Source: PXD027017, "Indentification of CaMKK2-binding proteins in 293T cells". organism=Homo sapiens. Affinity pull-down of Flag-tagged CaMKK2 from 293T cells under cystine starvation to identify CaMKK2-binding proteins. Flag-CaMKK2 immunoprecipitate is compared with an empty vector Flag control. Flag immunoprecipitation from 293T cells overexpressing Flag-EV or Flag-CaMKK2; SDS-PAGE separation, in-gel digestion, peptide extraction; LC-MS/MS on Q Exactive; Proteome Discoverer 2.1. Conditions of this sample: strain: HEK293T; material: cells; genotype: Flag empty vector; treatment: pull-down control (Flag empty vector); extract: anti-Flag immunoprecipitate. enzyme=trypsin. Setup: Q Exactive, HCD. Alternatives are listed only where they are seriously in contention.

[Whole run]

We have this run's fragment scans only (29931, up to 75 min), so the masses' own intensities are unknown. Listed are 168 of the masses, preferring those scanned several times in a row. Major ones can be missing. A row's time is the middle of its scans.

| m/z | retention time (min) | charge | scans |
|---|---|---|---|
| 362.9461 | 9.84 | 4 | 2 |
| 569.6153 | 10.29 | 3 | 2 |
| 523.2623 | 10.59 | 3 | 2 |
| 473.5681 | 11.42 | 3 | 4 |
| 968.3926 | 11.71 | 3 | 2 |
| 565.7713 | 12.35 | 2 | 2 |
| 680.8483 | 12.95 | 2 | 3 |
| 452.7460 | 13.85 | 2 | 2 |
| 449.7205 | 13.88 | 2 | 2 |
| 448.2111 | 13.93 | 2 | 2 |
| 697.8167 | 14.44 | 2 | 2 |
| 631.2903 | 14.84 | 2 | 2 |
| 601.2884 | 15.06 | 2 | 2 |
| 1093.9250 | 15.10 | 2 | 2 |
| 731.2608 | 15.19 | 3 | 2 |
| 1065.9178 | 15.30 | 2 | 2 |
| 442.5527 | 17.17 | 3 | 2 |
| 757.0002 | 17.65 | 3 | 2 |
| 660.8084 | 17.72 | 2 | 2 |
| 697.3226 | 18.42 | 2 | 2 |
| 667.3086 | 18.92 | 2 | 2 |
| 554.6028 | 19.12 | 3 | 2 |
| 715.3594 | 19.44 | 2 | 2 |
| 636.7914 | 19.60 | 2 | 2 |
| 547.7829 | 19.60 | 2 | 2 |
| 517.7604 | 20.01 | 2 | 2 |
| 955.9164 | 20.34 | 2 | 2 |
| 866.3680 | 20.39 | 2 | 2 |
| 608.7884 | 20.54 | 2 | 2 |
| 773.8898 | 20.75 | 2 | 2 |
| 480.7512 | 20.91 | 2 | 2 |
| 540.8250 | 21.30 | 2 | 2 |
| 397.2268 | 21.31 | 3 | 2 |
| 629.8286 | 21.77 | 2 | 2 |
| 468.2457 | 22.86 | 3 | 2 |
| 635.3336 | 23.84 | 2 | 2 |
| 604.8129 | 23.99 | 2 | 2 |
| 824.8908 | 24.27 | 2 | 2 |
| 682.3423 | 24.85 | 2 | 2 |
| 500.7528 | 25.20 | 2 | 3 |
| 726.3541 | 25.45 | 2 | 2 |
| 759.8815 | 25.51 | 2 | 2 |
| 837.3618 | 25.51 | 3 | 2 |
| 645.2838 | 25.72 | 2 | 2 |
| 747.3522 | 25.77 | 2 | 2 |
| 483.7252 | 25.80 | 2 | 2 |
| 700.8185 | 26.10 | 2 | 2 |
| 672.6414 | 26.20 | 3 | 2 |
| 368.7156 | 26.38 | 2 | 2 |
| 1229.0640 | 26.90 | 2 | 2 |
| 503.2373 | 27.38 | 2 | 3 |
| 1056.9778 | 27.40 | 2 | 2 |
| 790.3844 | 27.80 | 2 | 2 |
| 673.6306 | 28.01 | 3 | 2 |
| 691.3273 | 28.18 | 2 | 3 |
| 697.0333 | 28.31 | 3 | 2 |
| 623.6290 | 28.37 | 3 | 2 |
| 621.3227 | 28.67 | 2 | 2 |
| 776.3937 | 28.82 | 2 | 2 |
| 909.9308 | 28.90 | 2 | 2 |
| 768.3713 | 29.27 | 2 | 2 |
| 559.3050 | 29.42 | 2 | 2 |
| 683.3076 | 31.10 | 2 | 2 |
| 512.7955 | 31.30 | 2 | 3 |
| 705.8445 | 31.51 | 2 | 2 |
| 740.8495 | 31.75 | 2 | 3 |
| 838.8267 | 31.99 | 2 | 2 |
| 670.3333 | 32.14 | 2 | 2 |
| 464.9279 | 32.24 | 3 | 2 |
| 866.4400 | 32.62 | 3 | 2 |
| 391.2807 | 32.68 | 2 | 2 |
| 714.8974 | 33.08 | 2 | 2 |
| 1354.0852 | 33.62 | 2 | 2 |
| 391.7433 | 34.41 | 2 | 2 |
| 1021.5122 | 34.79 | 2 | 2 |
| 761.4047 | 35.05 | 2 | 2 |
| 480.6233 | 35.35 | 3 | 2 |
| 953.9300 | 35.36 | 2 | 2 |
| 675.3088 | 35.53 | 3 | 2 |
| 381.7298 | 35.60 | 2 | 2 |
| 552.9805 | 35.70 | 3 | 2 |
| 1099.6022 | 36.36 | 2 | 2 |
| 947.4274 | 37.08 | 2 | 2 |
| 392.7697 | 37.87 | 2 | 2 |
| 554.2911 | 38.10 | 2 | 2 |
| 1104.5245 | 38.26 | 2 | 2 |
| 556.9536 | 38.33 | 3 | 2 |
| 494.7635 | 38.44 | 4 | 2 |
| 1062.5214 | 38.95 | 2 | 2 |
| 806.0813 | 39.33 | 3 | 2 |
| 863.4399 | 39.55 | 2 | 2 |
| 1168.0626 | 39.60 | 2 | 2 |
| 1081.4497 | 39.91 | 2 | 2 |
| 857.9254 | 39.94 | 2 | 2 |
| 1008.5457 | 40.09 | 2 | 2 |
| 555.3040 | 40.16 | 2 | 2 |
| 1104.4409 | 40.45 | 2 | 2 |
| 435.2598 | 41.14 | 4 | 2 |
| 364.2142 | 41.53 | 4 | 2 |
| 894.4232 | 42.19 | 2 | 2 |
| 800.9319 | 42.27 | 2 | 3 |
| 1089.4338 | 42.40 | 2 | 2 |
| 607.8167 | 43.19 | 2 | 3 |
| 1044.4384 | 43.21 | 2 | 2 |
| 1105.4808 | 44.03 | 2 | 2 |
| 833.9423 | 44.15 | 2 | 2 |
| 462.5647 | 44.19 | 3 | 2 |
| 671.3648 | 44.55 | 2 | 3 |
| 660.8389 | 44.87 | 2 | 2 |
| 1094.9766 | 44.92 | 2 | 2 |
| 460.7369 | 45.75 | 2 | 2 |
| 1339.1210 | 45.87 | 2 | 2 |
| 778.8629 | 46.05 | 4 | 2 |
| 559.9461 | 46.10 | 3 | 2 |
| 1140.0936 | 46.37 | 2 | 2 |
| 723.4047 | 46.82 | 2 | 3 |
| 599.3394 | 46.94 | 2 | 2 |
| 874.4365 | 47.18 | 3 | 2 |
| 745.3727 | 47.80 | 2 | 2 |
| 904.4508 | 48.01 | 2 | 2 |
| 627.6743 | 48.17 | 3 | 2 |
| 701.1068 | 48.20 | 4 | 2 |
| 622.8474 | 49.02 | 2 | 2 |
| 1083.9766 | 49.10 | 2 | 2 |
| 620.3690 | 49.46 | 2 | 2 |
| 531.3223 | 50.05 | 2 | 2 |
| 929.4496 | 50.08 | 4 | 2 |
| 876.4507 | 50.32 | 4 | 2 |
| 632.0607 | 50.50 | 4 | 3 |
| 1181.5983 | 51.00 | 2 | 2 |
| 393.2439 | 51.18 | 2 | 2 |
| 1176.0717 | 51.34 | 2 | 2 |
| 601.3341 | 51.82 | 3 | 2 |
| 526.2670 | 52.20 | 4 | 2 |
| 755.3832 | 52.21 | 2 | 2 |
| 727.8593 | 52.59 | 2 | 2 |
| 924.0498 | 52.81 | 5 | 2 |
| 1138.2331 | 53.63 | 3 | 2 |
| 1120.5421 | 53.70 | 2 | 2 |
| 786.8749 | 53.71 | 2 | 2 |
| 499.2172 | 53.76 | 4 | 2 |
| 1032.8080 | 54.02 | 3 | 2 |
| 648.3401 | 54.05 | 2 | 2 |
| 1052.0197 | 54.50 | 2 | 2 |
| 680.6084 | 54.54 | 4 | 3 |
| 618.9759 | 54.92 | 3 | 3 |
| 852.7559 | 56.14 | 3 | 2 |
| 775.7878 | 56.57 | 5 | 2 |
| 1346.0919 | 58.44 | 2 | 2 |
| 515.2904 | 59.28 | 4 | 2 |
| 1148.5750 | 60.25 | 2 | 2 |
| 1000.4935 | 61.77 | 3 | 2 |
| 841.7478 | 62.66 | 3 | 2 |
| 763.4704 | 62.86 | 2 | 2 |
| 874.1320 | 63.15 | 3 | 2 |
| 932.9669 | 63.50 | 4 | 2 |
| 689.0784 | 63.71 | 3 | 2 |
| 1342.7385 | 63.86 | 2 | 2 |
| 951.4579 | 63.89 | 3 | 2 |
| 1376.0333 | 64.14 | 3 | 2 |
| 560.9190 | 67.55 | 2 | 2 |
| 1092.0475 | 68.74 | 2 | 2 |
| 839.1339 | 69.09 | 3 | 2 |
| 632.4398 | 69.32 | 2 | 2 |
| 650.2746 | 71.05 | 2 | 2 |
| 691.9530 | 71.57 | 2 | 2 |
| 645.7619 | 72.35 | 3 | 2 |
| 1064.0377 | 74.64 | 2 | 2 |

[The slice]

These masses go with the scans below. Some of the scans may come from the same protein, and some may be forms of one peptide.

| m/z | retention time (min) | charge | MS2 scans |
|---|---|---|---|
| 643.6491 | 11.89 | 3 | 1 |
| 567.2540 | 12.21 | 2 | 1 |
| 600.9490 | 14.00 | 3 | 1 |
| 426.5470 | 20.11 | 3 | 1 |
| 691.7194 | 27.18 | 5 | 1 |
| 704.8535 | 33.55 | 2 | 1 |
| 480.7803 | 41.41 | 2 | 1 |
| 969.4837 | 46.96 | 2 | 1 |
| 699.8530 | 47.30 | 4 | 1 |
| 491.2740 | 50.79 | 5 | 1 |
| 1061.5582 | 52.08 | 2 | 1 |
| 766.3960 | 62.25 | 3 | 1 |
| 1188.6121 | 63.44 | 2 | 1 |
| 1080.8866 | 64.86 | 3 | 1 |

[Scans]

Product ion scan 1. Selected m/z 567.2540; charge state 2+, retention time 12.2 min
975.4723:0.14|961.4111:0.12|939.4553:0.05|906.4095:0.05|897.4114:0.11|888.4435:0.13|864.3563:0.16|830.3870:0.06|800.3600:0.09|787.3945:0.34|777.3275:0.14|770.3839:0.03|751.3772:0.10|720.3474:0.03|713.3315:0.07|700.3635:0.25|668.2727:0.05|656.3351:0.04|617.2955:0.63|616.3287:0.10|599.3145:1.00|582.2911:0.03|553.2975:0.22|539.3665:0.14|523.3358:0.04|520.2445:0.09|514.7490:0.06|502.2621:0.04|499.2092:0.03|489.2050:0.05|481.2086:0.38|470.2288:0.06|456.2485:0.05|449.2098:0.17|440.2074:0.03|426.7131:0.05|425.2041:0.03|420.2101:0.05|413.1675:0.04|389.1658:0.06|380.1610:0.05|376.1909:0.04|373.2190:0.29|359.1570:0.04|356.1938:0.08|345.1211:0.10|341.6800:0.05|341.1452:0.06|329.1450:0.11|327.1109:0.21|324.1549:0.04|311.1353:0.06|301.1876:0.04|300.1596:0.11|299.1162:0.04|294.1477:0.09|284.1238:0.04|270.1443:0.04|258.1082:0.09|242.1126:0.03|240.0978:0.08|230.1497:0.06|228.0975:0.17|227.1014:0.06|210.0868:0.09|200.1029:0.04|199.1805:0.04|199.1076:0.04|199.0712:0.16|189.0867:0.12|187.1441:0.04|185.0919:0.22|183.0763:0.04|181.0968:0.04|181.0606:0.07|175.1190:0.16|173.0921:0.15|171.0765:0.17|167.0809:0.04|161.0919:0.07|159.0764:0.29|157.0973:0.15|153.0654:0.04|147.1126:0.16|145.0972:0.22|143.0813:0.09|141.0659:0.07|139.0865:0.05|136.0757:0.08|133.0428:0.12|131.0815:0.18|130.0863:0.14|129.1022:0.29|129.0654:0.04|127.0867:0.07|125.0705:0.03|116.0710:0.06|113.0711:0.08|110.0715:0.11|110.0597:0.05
Assigned peaks: 147.1126 (y1+ +K); 294.1477 (y2+ +M(ox)); 520.2445 (y4+ +PE); 617.2955 (y5+ +P); 777.3275 (y6+ +C(cam)); 389.1658 (y6++); 864.3563 (y7+ +S); 961.4111 (y8+ +P); 481.2086 (y8++); 173.0921 (b2+ +AT); 270.1443 (b3+ +P); 129.1022 (y1-H2O+); 130.0863 (y1-NH3+); 230.1497 (y2-CH4SO+); 553.2975 (y5-CH4SO+); 713.3315 (y6-CH4SO+); 380.1610 (y6-H2O++); 800.3600 (y7-CH4SO+); 897.4114 (y8-CH4SO+); 449.2098 (y8-CH4SO++); 145.0972 (a2+); 324.1549 (int. PPE); 327.1109 (int. PSC(cam)-H2O); 345.1211 (int. PSC(cam)); 668.2727 (int. PSC(cam)PPE); 133.0428 (immonium C(cam))
Putative peptide: ATPSC(cam)PPEM(ox)K 99%
Probable second peptide in the scan: ASSTSTPEPTR/2 at m/z 567.28, with 159.0764 (b2+); 175.1190 (y1+); 373.2190 (y3+); 502.2621 (y4+); 599.3145 (y5+); 700.3635 (y6+); 787.3945 (y7+); 888.4435 (y8+); 975.4723 (y9+)

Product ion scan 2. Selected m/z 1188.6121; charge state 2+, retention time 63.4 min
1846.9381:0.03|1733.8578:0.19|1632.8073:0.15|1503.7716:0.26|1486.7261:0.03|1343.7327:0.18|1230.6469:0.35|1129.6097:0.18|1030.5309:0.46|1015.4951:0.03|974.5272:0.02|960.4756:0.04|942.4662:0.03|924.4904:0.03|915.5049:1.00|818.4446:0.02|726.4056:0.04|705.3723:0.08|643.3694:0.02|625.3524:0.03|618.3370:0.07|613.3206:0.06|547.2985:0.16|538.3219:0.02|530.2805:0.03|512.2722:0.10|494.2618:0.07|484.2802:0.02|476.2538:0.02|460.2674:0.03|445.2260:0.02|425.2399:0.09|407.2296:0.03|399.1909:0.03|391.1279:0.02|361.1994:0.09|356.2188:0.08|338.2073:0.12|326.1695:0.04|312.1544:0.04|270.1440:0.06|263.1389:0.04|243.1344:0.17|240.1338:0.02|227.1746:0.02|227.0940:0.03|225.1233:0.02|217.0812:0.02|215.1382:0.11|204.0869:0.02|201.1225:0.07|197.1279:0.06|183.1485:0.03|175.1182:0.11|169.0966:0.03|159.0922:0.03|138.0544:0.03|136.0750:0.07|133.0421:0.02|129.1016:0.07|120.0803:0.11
Assigned peaks: 175.1182 (y1+ +R); 361.1994 (y2+ +W); 460.2674 (y3+ +V); 547.2985 (y4+ +S); 618.3370 (y5+ +A); 705.3723 (y6+ +S); 818.4446 (y7+ +L); 915.5049 (y8+ +P); 1030.5309 (y9+ +D); 1129.6097 (y10+ +V); 1230.6469 (y11+ +T); 1343.7327 (y12+ +L); 1503.7716 (y13+ +C(cam)); 1632.8073 (y14+ +E); 1733.8578 (y15+ +T); 1846.9381 (y16+ +L); 243.1344 (b2+ +EL); 356.2188 (b3+ +L); 530.2805 (b5+ +SS); 643.3694 (b6+ +L); 1486.7261 (y13-NH3+); 225.1233 (b2-H2O+); 338.2073 (b3-H2O+); 425.2399 (b4-H2O+); 512.2722 (b5-H2O+); 625.3524 (b6-H2O+); 726.4056 (b7-H2O+); 215.1382 (a2+); 201.1225 (int. LS); 227.1746 (int. LL); 312.1544 (int. VDP); 326.1695 (int. DPL); 391.1279 (int. TEC(cam)); 133.0421 (immonium C(cam)); 159.0922 (immonium W)
Putative peptide: ELLSSLTEC(cam)LTVDPLSASVWR 99%

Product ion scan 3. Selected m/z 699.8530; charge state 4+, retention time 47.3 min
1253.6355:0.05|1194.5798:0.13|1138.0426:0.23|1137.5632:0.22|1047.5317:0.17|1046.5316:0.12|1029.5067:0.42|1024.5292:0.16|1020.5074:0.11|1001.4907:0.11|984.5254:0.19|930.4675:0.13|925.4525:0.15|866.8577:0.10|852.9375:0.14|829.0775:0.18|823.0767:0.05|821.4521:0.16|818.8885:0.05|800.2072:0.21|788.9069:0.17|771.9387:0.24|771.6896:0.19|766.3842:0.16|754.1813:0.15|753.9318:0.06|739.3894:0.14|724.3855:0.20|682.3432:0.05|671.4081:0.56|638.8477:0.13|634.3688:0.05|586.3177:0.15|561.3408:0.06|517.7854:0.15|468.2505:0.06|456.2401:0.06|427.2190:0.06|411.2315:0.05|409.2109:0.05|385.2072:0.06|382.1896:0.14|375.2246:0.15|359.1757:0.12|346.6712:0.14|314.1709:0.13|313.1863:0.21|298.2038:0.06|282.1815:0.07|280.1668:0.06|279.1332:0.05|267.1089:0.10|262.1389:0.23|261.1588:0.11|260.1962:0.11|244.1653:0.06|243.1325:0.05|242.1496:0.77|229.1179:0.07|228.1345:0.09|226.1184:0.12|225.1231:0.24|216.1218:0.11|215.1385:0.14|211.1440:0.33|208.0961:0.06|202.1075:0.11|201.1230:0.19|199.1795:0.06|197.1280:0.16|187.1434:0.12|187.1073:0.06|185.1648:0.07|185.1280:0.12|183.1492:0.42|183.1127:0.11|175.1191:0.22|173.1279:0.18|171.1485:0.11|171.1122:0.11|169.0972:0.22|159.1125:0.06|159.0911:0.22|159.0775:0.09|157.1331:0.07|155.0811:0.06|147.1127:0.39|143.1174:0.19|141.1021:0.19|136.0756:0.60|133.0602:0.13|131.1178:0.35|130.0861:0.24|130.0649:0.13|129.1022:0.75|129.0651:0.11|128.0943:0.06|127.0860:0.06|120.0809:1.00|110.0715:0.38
Assigned peaks: 175.1191 (y1+ +R); 561.3408 (y5+); 724.3855 (y6+ +Y); 821.4521 (y7+ +P); 411.2315 (y7++); 984.5254 (y8+ +Y); 930.4675 (y15++); 1029.5067 (y17++ +PT); 1137.5632 (y19++ +SE); 242.1496 (b2+ +LQ); 313.1863 (b3+ +A); 739.3894 (b7+); 1020.5074 (y17-H2O++); 225.1231 (b2-NH3+); 282.1815 (int. APL); 427.2190 (int. PLSE); 110.0715 (immonium H); 136.0756 (immonium Y)
Putative peptide: LQAPLSEPTLSQHTH(cam)DYPYSLVSR 15%; else LQAPLSEPTLSQH(cam)THDYPYSLVSR 15%; else LQAPLSEPTLSQHTHD(cam)YPYSLVSR 10%; else something unlisted 60%

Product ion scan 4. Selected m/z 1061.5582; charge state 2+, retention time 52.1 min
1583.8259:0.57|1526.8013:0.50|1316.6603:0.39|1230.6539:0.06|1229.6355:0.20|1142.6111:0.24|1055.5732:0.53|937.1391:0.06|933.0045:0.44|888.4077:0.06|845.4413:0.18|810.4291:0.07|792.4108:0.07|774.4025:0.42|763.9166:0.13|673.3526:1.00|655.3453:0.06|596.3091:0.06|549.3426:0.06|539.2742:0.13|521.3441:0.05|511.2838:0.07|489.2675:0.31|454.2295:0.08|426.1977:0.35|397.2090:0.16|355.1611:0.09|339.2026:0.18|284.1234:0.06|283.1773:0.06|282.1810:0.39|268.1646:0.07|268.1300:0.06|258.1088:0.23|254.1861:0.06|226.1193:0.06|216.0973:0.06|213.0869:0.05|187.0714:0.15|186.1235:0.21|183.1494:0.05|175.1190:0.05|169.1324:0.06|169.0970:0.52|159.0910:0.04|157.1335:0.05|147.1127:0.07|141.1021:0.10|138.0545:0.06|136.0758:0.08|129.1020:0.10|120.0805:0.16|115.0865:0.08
Assigned peaks: 147.1127 (y1+ +K); 489.2675 (y5+); 673.3526 (y7+ +PS); 774.4025 (y8+ +T); 845.4413 (y9+ +A); 1055.5732 (y11+ +PL); 1142.6111 (y12+ +S); 1229.6355 (y13+ +S); 1316.6603 (y14+ +S); 1526.8013 (y16+ +PL); 1583.8259 (y17+ +G); 792.4108 (y17++); 933.0045 (y20++ +PAL); 187.0714 (b2+ +DA); 258.1088 (b3+ +A); 355.1611 (b4+ +P); 426.1977 (b5+ +A); 596.3091 (b7+ +LG); 129.1020 (y1-H2O+); 655.3453 (y7-H2O+); 141.1021 (int. AP-CO); 169.0970 (int. AP); 268.1646 (int. LGP); 282.1810 (int. PAL); 339.2026 (int. PALG); 549.3426 (int. PALGPL)
Putative peptide: DAAPALGPLSSSPLATPSPSGTK 99%

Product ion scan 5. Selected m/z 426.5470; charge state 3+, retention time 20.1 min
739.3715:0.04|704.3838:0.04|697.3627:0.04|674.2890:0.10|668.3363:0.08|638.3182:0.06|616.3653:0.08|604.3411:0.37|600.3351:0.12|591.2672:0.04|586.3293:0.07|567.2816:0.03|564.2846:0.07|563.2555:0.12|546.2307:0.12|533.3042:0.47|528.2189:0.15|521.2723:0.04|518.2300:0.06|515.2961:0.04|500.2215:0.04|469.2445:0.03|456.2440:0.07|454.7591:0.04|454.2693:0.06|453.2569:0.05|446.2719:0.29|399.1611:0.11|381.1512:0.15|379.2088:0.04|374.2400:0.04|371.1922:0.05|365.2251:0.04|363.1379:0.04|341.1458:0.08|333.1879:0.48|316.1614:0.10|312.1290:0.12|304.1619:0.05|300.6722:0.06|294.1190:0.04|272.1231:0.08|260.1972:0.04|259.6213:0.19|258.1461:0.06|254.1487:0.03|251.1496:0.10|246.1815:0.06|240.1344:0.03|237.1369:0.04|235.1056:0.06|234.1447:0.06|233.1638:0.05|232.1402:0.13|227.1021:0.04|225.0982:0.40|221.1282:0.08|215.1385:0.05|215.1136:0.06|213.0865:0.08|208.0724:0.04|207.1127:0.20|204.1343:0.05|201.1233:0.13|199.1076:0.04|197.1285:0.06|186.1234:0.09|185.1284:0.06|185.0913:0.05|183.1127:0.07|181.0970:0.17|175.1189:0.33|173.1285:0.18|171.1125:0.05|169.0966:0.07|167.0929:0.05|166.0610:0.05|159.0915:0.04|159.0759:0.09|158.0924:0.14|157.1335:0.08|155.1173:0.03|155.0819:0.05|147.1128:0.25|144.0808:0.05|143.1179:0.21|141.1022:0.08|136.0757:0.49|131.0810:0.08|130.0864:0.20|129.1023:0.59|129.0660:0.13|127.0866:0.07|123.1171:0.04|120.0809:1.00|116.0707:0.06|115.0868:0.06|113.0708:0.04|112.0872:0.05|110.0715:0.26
Assigned peaks: 175.1189 (y1+ +R); 232.1402 (y2+ +G); 333.1879 (y3+ +T); 446.2719 (y4+ +L); 533.3042 (y5+ +S); 604.3411 (y6+ +A); 225.0982 (b2+ +SH); 312.1290 (b3+ +S); 399.1611 (b4+ +S); 546.2307 (b5+ +F); 674.2890 (b6+ +Q); 158.0924 (y1-NH3+); 215.1136 (y2-NH3+); 316.1614 (y3-NH3+); 515.2961 (y5-H2O+); 586.3293 (y6-H2O+); 294.1190 (b3-H2O+); 381.1512 (b4-H2O+); 528.2189 (b5-H2O+); 131.0810 (int. AS-CO); 159.0759 (int. AS); 173.1285 (int. SL-CO); 183.1127 (int. SL-H2O); 197.1285 (int. LT-H2O); 201.1233 (int. SL); 207.1127 (int. SF-CO); 215.1385 (int. LT); 235.1056 (int. SF); 110.0715 (immonium H); 112.0872 (immonium R-NH3); 120.0809 (immonium F)
Putative peptide: SHSSFQASLTGR 99%

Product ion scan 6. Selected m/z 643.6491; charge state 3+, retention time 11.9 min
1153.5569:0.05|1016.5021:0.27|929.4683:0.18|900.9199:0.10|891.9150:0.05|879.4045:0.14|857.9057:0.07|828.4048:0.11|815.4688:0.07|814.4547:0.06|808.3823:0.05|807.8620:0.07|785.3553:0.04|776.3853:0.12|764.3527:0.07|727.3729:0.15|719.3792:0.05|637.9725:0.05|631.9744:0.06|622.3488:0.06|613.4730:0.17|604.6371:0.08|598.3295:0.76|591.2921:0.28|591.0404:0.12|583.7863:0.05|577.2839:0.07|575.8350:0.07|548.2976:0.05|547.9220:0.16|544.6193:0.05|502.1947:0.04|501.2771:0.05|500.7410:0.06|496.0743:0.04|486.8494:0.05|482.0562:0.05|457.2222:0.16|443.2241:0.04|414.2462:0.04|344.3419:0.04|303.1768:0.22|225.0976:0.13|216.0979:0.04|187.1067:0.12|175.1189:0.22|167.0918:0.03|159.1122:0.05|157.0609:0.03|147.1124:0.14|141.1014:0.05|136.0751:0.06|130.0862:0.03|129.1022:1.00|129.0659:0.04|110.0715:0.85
Assigned peaks: 175.1189 (y1+ +R); 414.2462 (y4+ +PAA); 501.2771 (y5+ +S); 598.3295 (y6+ +P); 727.3729 (y7+ +E); 929.4683 (y9+ +TT); 1016.5021 (y10+ +S); 1153.5569 (y11+ +H); 577.2839 (y11++); 764.3527 (y15++); 900.9199 (y18++ +SVS); 776.3853 (b8+); 457.2222 (b9++ +H); 500.7410 (b10++ +S); 891.9150 (y18-H2O++); 637.9725 (prec-NH3+++); 159.1122 (int. SV-CO); 187.1067 (int. SV); 225.0976 (int. HS); 110.0715 (immonium H)
Putative peptide: KSVSSASEHSTTEPSPAAR 99%

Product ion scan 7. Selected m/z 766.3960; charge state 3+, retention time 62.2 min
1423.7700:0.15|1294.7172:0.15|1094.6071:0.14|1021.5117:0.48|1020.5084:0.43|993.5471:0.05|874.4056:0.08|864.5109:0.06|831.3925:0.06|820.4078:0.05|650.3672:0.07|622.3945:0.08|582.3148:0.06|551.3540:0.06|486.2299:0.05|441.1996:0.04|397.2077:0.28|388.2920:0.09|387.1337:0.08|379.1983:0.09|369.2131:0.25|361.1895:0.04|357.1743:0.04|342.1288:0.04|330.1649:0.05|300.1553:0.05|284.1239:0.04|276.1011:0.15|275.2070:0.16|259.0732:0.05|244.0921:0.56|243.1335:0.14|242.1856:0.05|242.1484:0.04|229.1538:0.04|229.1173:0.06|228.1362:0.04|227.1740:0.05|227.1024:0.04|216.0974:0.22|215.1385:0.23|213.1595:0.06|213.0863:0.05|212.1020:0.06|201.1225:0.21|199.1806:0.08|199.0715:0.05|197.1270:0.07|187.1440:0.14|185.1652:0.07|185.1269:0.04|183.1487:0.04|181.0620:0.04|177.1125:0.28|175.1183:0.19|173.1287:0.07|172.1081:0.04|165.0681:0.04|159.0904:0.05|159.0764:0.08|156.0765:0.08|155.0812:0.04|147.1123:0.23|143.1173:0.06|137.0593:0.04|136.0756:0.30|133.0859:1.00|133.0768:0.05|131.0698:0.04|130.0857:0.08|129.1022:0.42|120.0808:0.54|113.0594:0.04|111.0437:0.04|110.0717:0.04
Assigned peaks: 147.1123 (y1+ +K); 275.2070 (y2+ +K); 388.2920 (y3+ +L); 551.3540 (y4+ +Y); 622.3945 (y5+ +A); 864.5109 (y7+ +EL); 993.5471 (y8+ +E); 1094.6071 (y9+ +T); 1294.7172 (y11+ +SL); 1423.7700 (y12+ +E); 244.0921 (b2+ +(cam)-AD); 357.1743 (b3+ +L); 874.4056 (b7+); 129.1022 (y1-H2O+); 130.0857 (y1-NH3+); 216.0974 (a2+); 330.1649 (int. IES); 136.0756 (immonium Y)
Putative peptide: (cam)-ADLEM(ox)QIESLTEELAYLKK 50%; else AD(cam)LEM(ox)QIESLTEELAYLKK 25%; else something unlisted 25%

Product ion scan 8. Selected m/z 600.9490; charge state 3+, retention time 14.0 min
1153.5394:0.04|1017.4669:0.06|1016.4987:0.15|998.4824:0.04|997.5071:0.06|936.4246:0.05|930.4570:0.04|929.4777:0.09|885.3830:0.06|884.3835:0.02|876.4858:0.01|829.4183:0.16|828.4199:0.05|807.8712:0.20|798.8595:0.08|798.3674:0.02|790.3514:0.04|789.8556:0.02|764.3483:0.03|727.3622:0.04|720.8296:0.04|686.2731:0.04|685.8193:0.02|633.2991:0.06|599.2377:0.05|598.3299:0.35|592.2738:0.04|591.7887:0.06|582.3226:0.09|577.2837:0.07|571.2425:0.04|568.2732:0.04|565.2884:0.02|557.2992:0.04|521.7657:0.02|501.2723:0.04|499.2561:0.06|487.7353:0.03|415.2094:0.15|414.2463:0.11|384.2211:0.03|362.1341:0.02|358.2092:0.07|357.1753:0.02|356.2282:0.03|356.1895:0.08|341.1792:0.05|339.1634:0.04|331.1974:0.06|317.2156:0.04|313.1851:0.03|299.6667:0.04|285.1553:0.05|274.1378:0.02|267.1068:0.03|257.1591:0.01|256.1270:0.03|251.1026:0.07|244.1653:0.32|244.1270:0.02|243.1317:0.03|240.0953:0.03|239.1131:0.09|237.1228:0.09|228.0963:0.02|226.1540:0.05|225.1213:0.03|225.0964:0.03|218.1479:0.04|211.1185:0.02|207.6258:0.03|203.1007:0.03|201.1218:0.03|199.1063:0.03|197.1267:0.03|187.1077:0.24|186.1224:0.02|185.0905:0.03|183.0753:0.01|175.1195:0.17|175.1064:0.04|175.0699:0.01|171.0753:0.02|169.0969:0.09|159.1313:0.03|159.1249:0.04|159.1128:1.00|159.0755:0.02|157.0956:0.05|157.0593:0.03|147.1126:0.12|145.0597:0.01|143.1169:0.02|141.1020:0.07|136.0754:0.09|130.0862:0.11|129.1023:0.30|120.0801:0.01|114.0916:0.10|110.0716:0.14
Compared with scan 6, the neutral mass is about 128.10 Da lighter. Recurring here: scan 6's y5+, y6+, y7+, y9+, y10+, y11+, y11++ and y15++.
Assigned peaks: 175.1195 (y1+ +R); 414.2463 (y4+ +PAA); 207.6258 (y4++); 501.2723 (y5+ +S); 598.3299 (y6+ +P); 299.6667 (y6++); 727.3622 (y7+ +E); 828.4199 (y8+ +T); 929.4777 (y9+ +T); 1016.4987 (y10+ +S); 1153.5394 (y11+ +H); 577.2837 (y11++); 720.8296 (y14++ +ASE); 764.3483 (y15++ +S); 807.8712 (y16++ +S); 187.1077 (b2+ +SV); 274.1378 (b3+ +S); 998.4824 (y10-H2O+); 568.2732 (y11-H2O++); 633.2991 (y12-NH3++); 798.8595 (y16-H2O++); 169.0969 (b2-H2O+); 256.1270 (b3-H2O+); 159.1128 (a2+); 157.0593 (int. SS-H2O); 157.0956 (int. PS-CO); 159.0755 (int. SA); 175.0699 (int. SS); 175.1064 (int. TT-CO); 185.0905 (int. PS); 203.1007 (int. TT); 225.0964 (int. HS); 239.1131 (int. EH-CO); 267.1068 (int. EH); 110.0716 (immonium H)
Putative peptide: SVSSASEHSTTEPSPAAR 99%

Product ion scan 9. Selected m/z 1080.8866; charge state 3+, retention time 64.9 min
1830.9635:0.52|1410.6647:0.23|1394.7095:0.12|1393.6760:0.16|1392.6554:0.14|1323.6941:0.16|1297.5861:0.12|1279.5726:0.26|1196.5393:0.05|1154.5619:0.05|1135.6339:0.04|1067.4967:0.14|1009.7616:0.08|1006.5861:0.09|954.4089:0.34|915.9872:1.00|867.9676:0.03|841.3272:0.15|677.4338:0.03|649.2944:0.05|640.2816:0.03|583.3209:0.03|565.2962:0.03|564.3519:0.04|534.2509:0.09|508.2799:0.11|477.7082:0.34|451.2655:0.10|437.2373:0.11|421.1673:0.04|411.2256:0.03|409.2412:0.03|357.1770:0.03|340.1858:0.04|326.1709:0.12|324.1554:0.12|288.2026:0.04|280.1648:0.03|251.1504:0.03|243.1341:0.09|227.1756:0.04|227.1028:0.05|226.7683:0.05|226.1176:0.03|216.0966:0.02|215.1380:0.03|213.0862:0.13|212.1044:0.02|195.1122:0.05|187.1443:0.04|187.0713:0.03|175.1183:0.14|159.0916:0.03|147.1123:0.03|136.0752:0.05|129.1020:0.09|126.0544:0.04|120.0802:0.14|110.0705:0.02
Assigned peaks: 175.1183 (y1+ +R); 288.2026 (y2+ +L); 451.2655 (y3+ +Y); 564.3519 (y4+ +L); 677.4338 (y5+ +L); 1006.5861 (y8+ +SLE); 1135.6339 (y9+ +E); 1323.6941 (y11+ +GM); 1830.9635 (y16+); 915.9872 (y16++); 251.1504 (b2+ +HL); 841.3272 (b7+); 421.1673 (b7++); 954.4089 (b8+ +L); 477.7082 (b8++); 1067.4967 (b9+ +L); 534.2509 (b9++); 1196.5393 (b10+ +E); 1297.5861 (b11+ +T); 649.2944 (b11++); 1410.6647 (b12+ +I); 1279.5726 (b11-H2O+); 1392.6554 (b12-H2O+); 187.1443 (int. TI-CO); 195.1122 (int. PP); 215.1380 (int. TI); 227.1028 (int. PE); 227.1756 (int. LL); 243.1341 (int. LE); 324.1554 (int. PPE); 340.1858 (int. PEL); 409.2412 (int. TIPP); 411.2256 (int. PELA); 437.2373 (int. IPPE); 508.2799 (int. PPELA); 565.2962 (int. PPELAG); 110.0705 (immonium H); 136.0752 (immonium Y)
Putative peptide: HLDC(cam)NSNLLETIPPELAGMESLELLYLR 99%

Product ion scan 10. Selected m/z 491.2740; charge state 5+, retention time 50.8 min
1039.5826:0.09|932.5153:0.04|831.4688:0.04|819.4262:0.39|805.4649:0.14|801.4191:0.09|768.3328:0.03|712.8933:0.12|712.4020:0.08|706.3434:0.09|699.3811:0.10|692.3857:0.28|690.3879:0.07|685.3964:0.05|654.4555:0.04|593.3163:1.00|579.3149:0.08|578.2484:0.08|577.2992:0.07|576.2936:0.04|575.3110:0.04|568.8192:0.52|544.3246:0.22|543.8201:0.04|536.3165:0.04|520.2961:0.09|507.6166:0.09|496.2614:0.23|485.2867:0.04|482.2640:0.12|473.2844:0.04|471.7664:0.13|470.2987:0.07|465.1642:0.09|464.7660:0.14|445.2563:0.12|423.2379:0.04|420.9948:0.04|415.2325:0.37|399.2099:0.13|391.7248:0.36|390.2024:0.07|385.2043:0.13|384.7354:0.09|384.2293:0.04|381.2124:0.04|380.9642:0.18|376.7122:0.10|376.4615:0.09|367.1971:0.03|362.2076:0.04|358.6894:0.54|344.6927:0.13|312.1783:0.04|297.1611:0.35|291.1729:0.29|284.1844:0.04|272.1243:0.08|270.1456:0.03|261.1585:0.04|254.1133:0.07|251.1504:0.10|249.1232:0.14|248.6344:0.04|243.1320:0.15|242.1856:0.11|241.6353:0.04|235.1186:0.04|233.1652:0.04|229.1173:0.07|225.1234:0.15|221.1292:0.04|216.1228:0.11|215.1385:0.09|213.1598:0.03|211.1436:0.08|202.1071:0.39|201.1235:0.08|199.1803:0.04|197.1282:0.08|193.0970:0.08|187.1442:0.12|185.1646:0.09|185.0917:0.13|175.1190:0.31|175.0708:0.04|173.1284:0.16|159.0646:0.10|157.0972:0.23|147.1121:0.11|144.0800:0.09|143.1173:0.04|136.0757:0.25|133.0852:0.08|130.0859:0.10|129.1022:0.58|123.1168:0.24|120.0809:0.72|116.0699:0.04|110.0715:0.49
Assigned peaks: 175.1190 (y1+ +R); 312.1783 (y2+ +H); 399.2099 (y3+ +S); 496.2614 (y4+ +P); 248.6344 (y4++); 593.3163 (y5+ +P); 297.1611 (y5++); 692.3857 (y6+ +V); 805.4649 (y7+ +L); 471.7664 (y8++ +H); 1039.5826 (y9+ +P); 520.2961 (y9++); 568.8192 (y10++ +P); 712.4020 (y13++ +SSL); 507.6166 (y14+++ +P); 242.1856 (b2+ +IK); 470.2987 (b4+ +LD); 690.3879 (b6+ +GY); 819.4262 (b7+ +E); 932.5153 (b8+ +L); 575.3110 (y5-H2O+); 576.2936 (y5-NH3+); 801.4191 (b7-H2O+); 254.1133 (int. PSS-H2O); 272.1243 (int. PSS); 381.2124 (int. VPPS); 445.2563 (int. LPPH); 465.1642 (int. DGYE); 482.2640 (int. PSSLP); 544.3246 (int. PPHLV); 579.3149 (int. PSSLPP); 110.0715 (immonium H); 136.0757 (immonium Y)
Putative peptide: IKLDGYELPSSLPPHLVPPSHR 99%

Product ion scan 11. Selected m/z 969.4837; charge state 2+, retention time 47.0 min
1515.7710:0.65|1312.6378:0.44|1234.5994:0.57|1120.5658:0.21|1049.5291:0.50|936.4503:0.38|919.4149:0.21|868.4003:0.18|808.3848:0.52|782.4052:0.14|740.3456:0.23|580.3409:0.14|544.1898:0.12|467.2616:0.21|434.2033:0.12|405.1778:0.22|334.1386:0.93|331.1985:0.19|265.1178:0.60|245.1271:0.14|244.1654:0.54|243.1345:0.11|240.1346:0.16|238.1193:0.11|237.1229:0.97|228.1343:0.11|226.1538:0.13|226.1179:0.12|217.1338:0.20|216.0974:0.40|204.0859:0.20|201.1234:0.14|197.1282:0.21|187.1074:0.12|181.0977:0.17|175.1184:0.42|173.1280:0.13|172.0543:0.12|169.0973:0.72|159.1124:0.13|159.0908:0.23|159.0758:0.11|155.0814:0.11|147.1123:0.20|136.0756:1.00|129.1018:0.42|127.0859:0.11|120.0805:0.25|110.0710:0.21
Assigned peaks: 147.1123 (y1+ +K); 244.1654 (y2+ +P); 331.1985 (y3+ +S); 808.3848 (y8+); 936.4503 (y9+ +Q); 1049.5291 (y10+ +I); 1120.5658 (y11+ +A); 1234.5994 (y12+ +N); 1515.7710 (y15+ +PAI); 265.1178 (b2+ +TY); 129.1018 (y1-H2O+); 226.1538 (y2-H2O+); 919.4149 (y9-NH3+); 334.1386 (b3-H2O+); 405.1778 (b4-H2O+); 237.1229 (a2+); 159.0758 (int. SA); 169.0973 (int. AP); 228.1343 (int. IN); 240.1346 (int. APA); 467.2616 (int. PAINA); 120.0805 (immonium F); 136.0756 (immonium Y)
Putative peptide: TYSAPAINAIQGGSFESPK 99%

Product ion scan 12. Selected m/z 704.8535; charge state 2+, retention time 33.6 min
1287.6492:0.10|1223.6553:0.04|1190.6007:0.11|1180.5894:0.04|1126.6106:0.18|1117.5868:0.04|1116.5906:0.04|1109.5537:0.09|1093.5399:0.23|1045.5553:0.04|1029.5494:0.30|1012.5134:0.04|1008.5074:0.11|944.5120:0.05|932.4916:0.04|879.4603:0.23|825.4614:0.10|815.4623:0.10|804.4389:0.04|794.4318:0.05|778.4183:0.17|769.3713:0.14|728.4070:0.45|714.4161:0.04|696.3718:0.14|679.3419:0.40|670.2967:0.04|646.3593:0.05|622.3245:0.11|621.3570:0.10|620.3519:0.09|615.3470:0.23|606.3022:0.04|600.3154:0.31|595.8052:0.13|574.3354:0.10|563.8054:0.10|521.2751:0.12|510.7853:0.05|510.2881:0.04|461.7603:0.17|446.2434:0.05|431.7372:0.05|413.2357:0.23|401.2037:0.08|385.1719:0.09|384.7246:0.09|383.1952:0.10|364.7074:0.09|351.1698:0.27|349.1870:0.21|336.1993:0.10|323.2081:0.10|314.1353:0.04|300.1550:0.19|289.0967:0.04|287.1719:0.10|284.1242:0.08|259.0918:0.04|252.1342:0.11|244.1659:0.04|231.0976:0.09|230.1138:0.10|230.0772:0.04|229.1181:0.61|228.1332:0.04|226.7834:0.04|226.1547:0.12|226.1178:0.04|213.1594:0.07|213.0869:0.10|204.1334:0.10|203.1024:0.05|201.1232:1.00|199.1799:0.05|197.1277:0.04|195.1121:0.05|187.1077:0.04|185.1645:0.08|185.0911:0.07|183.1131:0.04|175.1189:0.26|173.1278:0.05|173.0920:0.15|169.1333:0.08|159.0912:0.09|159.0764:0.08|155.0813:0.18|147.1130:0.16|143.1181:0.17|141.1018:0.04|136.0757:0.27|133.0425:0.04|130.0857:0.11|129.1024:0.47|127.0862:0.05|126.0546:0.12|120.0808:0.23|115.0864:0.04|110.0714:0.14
Assigned peaks: 147.1130 (y1+ +K); 204.1334 (y2+ +G); 351.1698 (y3+ +M(ox)); 521.2751 (y5+ +GI); 622.3245 (y6+ +T); 679.3419 (y7+ +G); 778.4183 (y8+ +V); 879.4603 (y9+ +T); 1008.5074 (y10+ +E); 1109.5537 (y11+ +T); 1180.5894 (y12+ +A); 229.1181 (b2+ +DI); 300.1550 (b3+ +A); 401.2037 (b4+ +T); 129.1024 (y1-H2O+); 130.0857 (y1-NH3+); 187.1077 (y2-NH3+); 287.1719 (y3-CH4SO+); 446.2434 (y4-H2O+); 615.3470 (y7-CH4SO+); 714.4161 (y8-CH4SO+); 815.4623 (y9-CH4SO+); 944.5120 (y10-CH4SO+); 1045.5553 (y11-CH4SO+); 1116.5906 (y12-CH4SO+); 383.1952 (b4-H2O+); 769.3713 (b8-H2O+); 201.1232 (a2+); 1117.5868 (y12-CH4SO+ isotope)
Putative peptide: DIATETVGTGIM(ox)GK 99%

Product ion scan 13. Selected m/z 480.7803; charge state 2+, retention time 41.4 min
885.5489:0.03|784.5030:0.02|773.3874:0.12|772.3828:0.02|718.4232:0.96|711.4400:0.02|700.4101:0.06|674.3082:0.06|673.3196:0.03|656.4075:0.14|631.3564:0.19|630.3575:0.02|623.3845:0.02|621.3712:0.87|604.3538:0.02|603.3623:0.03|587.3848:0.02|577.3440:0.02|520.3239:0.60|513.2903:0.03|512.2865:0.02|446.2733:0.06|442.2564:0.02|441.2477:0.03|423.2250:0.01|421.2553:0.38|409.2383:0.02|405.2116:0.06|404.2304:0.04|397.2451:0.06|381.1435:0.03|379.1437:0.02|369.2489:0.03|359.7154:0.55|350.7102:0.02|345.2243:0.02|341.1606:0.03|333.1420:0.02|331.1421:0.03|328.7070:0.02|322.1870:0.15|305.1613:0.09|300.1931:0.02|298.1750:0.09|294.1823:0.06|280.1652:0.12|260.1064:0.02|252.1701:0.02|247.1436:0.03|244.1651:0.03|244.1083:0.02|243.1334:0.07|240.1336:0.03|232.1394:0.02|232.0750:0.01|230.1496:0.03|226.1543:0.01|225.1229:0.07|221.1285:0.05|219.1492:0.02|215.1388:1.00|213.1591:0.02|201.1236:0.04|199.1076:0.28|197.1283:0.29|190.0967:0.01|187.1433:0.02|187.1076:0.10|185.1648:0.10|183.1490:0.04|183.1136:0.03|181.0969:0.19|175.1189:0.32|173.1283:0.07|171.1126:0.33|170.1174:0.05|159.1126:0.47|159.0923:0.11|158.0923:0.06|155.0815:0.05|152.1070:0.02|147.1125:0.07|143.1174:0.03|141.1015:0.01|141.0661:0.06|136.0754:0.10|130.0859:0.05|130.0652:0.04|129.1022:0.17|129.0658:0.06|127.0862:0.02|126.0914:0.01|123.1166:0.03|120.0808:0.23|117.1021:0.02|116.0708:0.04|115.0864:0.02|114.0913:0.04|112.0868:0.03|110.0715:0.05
Assigned peaks: 175.1189 (y1+ +R); 322.1870 (y2+ +F); 421.2553 (y3+ +V); 520.3239 (y4+ +V); 621.3712 (y5+ +T); 718.4232 (y6+ +P); 359.7154 (y6++); 243.1334 (b2+ +EL); 158.0923 (y1-NH3+); 305.1613 (y2-NH3+); 404.2304 (y3-NH3+); 603.3623 (y5-H2O+); 700.4101 (y6-H2O+); 350.7102 (y6-H2O++); 225.1229 (b2-H2O+); 423.2250 (b4-H2O+); 215.1388 (a2+); 171.1126 (int. PT-CO); 173.1283 (int. TV-CO); 181.0969 (int. PT-H2O); 183.1136 (int. TV-H2O); 199.1076 (int. PT); 201.1236 (int. TV); 219.1492 (int. VF-CO); 247.1436 (int. VF); 280.1652 (int. PTV-H2O); 298.1750 (int. PTV); 300.1931 (int. TVV); 397.2451 (int. PTVV); 112.0868 (immonium R-NH3); 120.0808 (immonium F)
Putative peptide: ELPTVVFR 99%

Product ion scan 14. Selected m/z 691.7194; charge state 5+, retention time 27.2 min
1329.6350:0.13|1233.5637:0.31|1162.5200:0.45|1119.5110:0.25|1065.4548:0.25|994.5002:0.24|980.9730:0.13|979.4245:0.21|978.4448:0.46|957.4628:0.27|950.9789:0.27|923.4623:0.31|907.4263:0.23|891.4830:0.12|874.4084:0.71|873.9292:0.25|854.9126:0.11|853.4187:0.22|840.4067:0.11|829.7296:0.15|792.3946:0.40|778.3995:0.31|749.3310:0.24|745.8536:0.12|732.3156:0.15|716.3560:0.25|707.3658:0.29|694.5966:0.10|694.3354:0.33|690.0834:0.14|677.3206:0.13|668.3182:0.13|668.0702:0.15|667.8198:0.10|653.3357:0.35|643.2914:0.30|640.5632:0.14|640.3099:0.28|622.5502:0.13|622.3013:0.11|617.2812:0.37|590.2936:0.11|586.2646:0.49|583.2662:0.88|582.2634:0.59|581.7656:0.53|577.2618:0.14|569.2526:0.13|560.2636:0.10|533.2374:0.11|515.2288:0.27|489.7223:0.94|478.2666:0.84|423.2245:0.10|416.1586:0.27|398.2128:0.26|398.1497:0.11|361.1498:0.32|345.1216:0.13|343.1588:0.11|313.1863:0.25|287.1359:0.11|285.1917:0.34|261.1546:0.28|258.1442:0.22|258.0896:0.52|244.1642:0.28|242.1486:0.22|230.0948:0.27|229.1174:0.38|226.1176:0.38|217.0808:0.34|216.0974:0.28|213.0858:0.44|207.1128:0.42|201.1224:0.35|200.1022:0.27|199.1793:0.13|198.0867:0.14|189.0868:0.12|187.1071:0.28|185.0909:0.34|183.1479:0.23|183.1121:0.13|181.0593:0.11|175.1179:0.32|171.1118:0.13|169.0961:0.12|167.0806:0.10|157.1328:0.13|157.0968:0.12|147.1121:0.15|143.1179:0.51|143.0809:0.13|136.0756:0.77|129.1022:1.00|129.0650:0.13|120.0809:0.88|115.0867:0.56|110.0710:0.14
Assigned peaks: 147.1121 (y1+ +K); 261.1546 (y3+ +GG); 398.2128 (y4+ +H); 622.3013 (y6+ +SH); 978.4448 (y10+); 489.7223 (y10++); 1065.4548 (y11+ +S); 533.2374 (y11++); 1162.5200 (y12+ +P); 581.7656 (y12++); 1233.5637 (y13+ +A); 617.2812 (y13++); 745.8536 (y16++ +SAV); 583.2662 (y18+++ +PC(cam)); 907.4263 (y27+++); 643.2914 (b12++); 749.3310 (b14++ +PD); 129.1022 (y1-H2O+); 187.1071 (y2-NH3+); 361.1498 (b3-H2O+); 242.1486 (int. AVA); 258.1442 (int. SAV); 345.1216 (int. PC(cam)S); 416.1586 (int. PC(cam)SA); 423.2245 (int. PDPL); 515.2288 (int. PC(cam)SAV); 586.2646 (int. PC(cam)SAVA); 110.0710 (immonium H); 136.0756 (immonium Y); 582.2634 (y12++ isotope)
Putative peptide: YSQPATSTHSPQPDPLPC(cam)SAVAPSPGSDSHHGGK 90%

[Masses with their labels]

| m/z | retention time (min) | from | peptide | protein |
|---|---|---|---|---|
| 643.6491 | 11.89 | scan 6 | KSVSSASEHSTTEPSPAAR | PRR36 |
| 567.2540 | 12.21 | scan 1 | ATPSC(cam)PPEM(ox)K | TMEM214 |
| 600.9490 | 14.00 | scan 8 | SVSSASEHSTTEPSPAAR | PRR36 |
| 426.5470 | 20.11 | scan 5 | SHSSFQASLTGR | TMEM214 |
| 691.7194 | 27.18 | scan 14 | YSQPATSTHSPQPDPLPC(cam)SAVAPSPGSDSHHGGK | HOXA5 |
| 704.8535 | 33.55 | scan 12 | DIATETVGTGIM(ox)GK | OCRL |
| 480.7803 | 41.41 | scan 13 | ELPTVVFR | GNL3 |
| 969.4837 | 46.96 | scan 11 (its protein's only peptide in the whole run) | TYSAPAINAIQGGSFESPK | OSBPL3 (rests on one peptide) |
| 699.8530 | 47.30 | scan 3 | LQAPLSEPTLSQHTH(cam)DYPYSLVSR (only a guess) | TMEM214, if the peptide is right |
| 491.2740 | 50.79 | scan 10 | IKLDGYELPSSLPPHLVPPSHR | EHD4 |
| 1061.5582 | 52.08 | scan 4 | DAAPALGPLSSSPLATPSPSGTK | PRR36 |
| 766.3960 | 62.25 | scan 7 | (cam)-ADLEM(ox)QIESLTEELAYLKK (only a guess) | KRT10 (or a close relative), a contaminant, if the peptide is right |
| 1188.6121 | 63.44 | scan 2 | ELLSSLTEC(cam)LTVDPLSASVWR | TMEM214 |
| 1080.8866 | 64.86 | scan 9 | HLDC(cam)NSNLLETIPPELAGMESLELLYLR | LRRC40 |

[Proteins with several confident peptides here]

- Scans 1, 2 and 5: 3 peptides of Transmembrane protein 214 (TMEM214, Q6NUQ4). These scans cover residues 373-382, 384-404 and 503-514 of its 689 residues. Scan 3 may belong here too.
- Scans 4, 6 and 8: 3 peptides of Proline-rich protein 36 (PRR36, Q9H6K5). These scans cover residues 207-225 and 291-313 of its 1346 residues.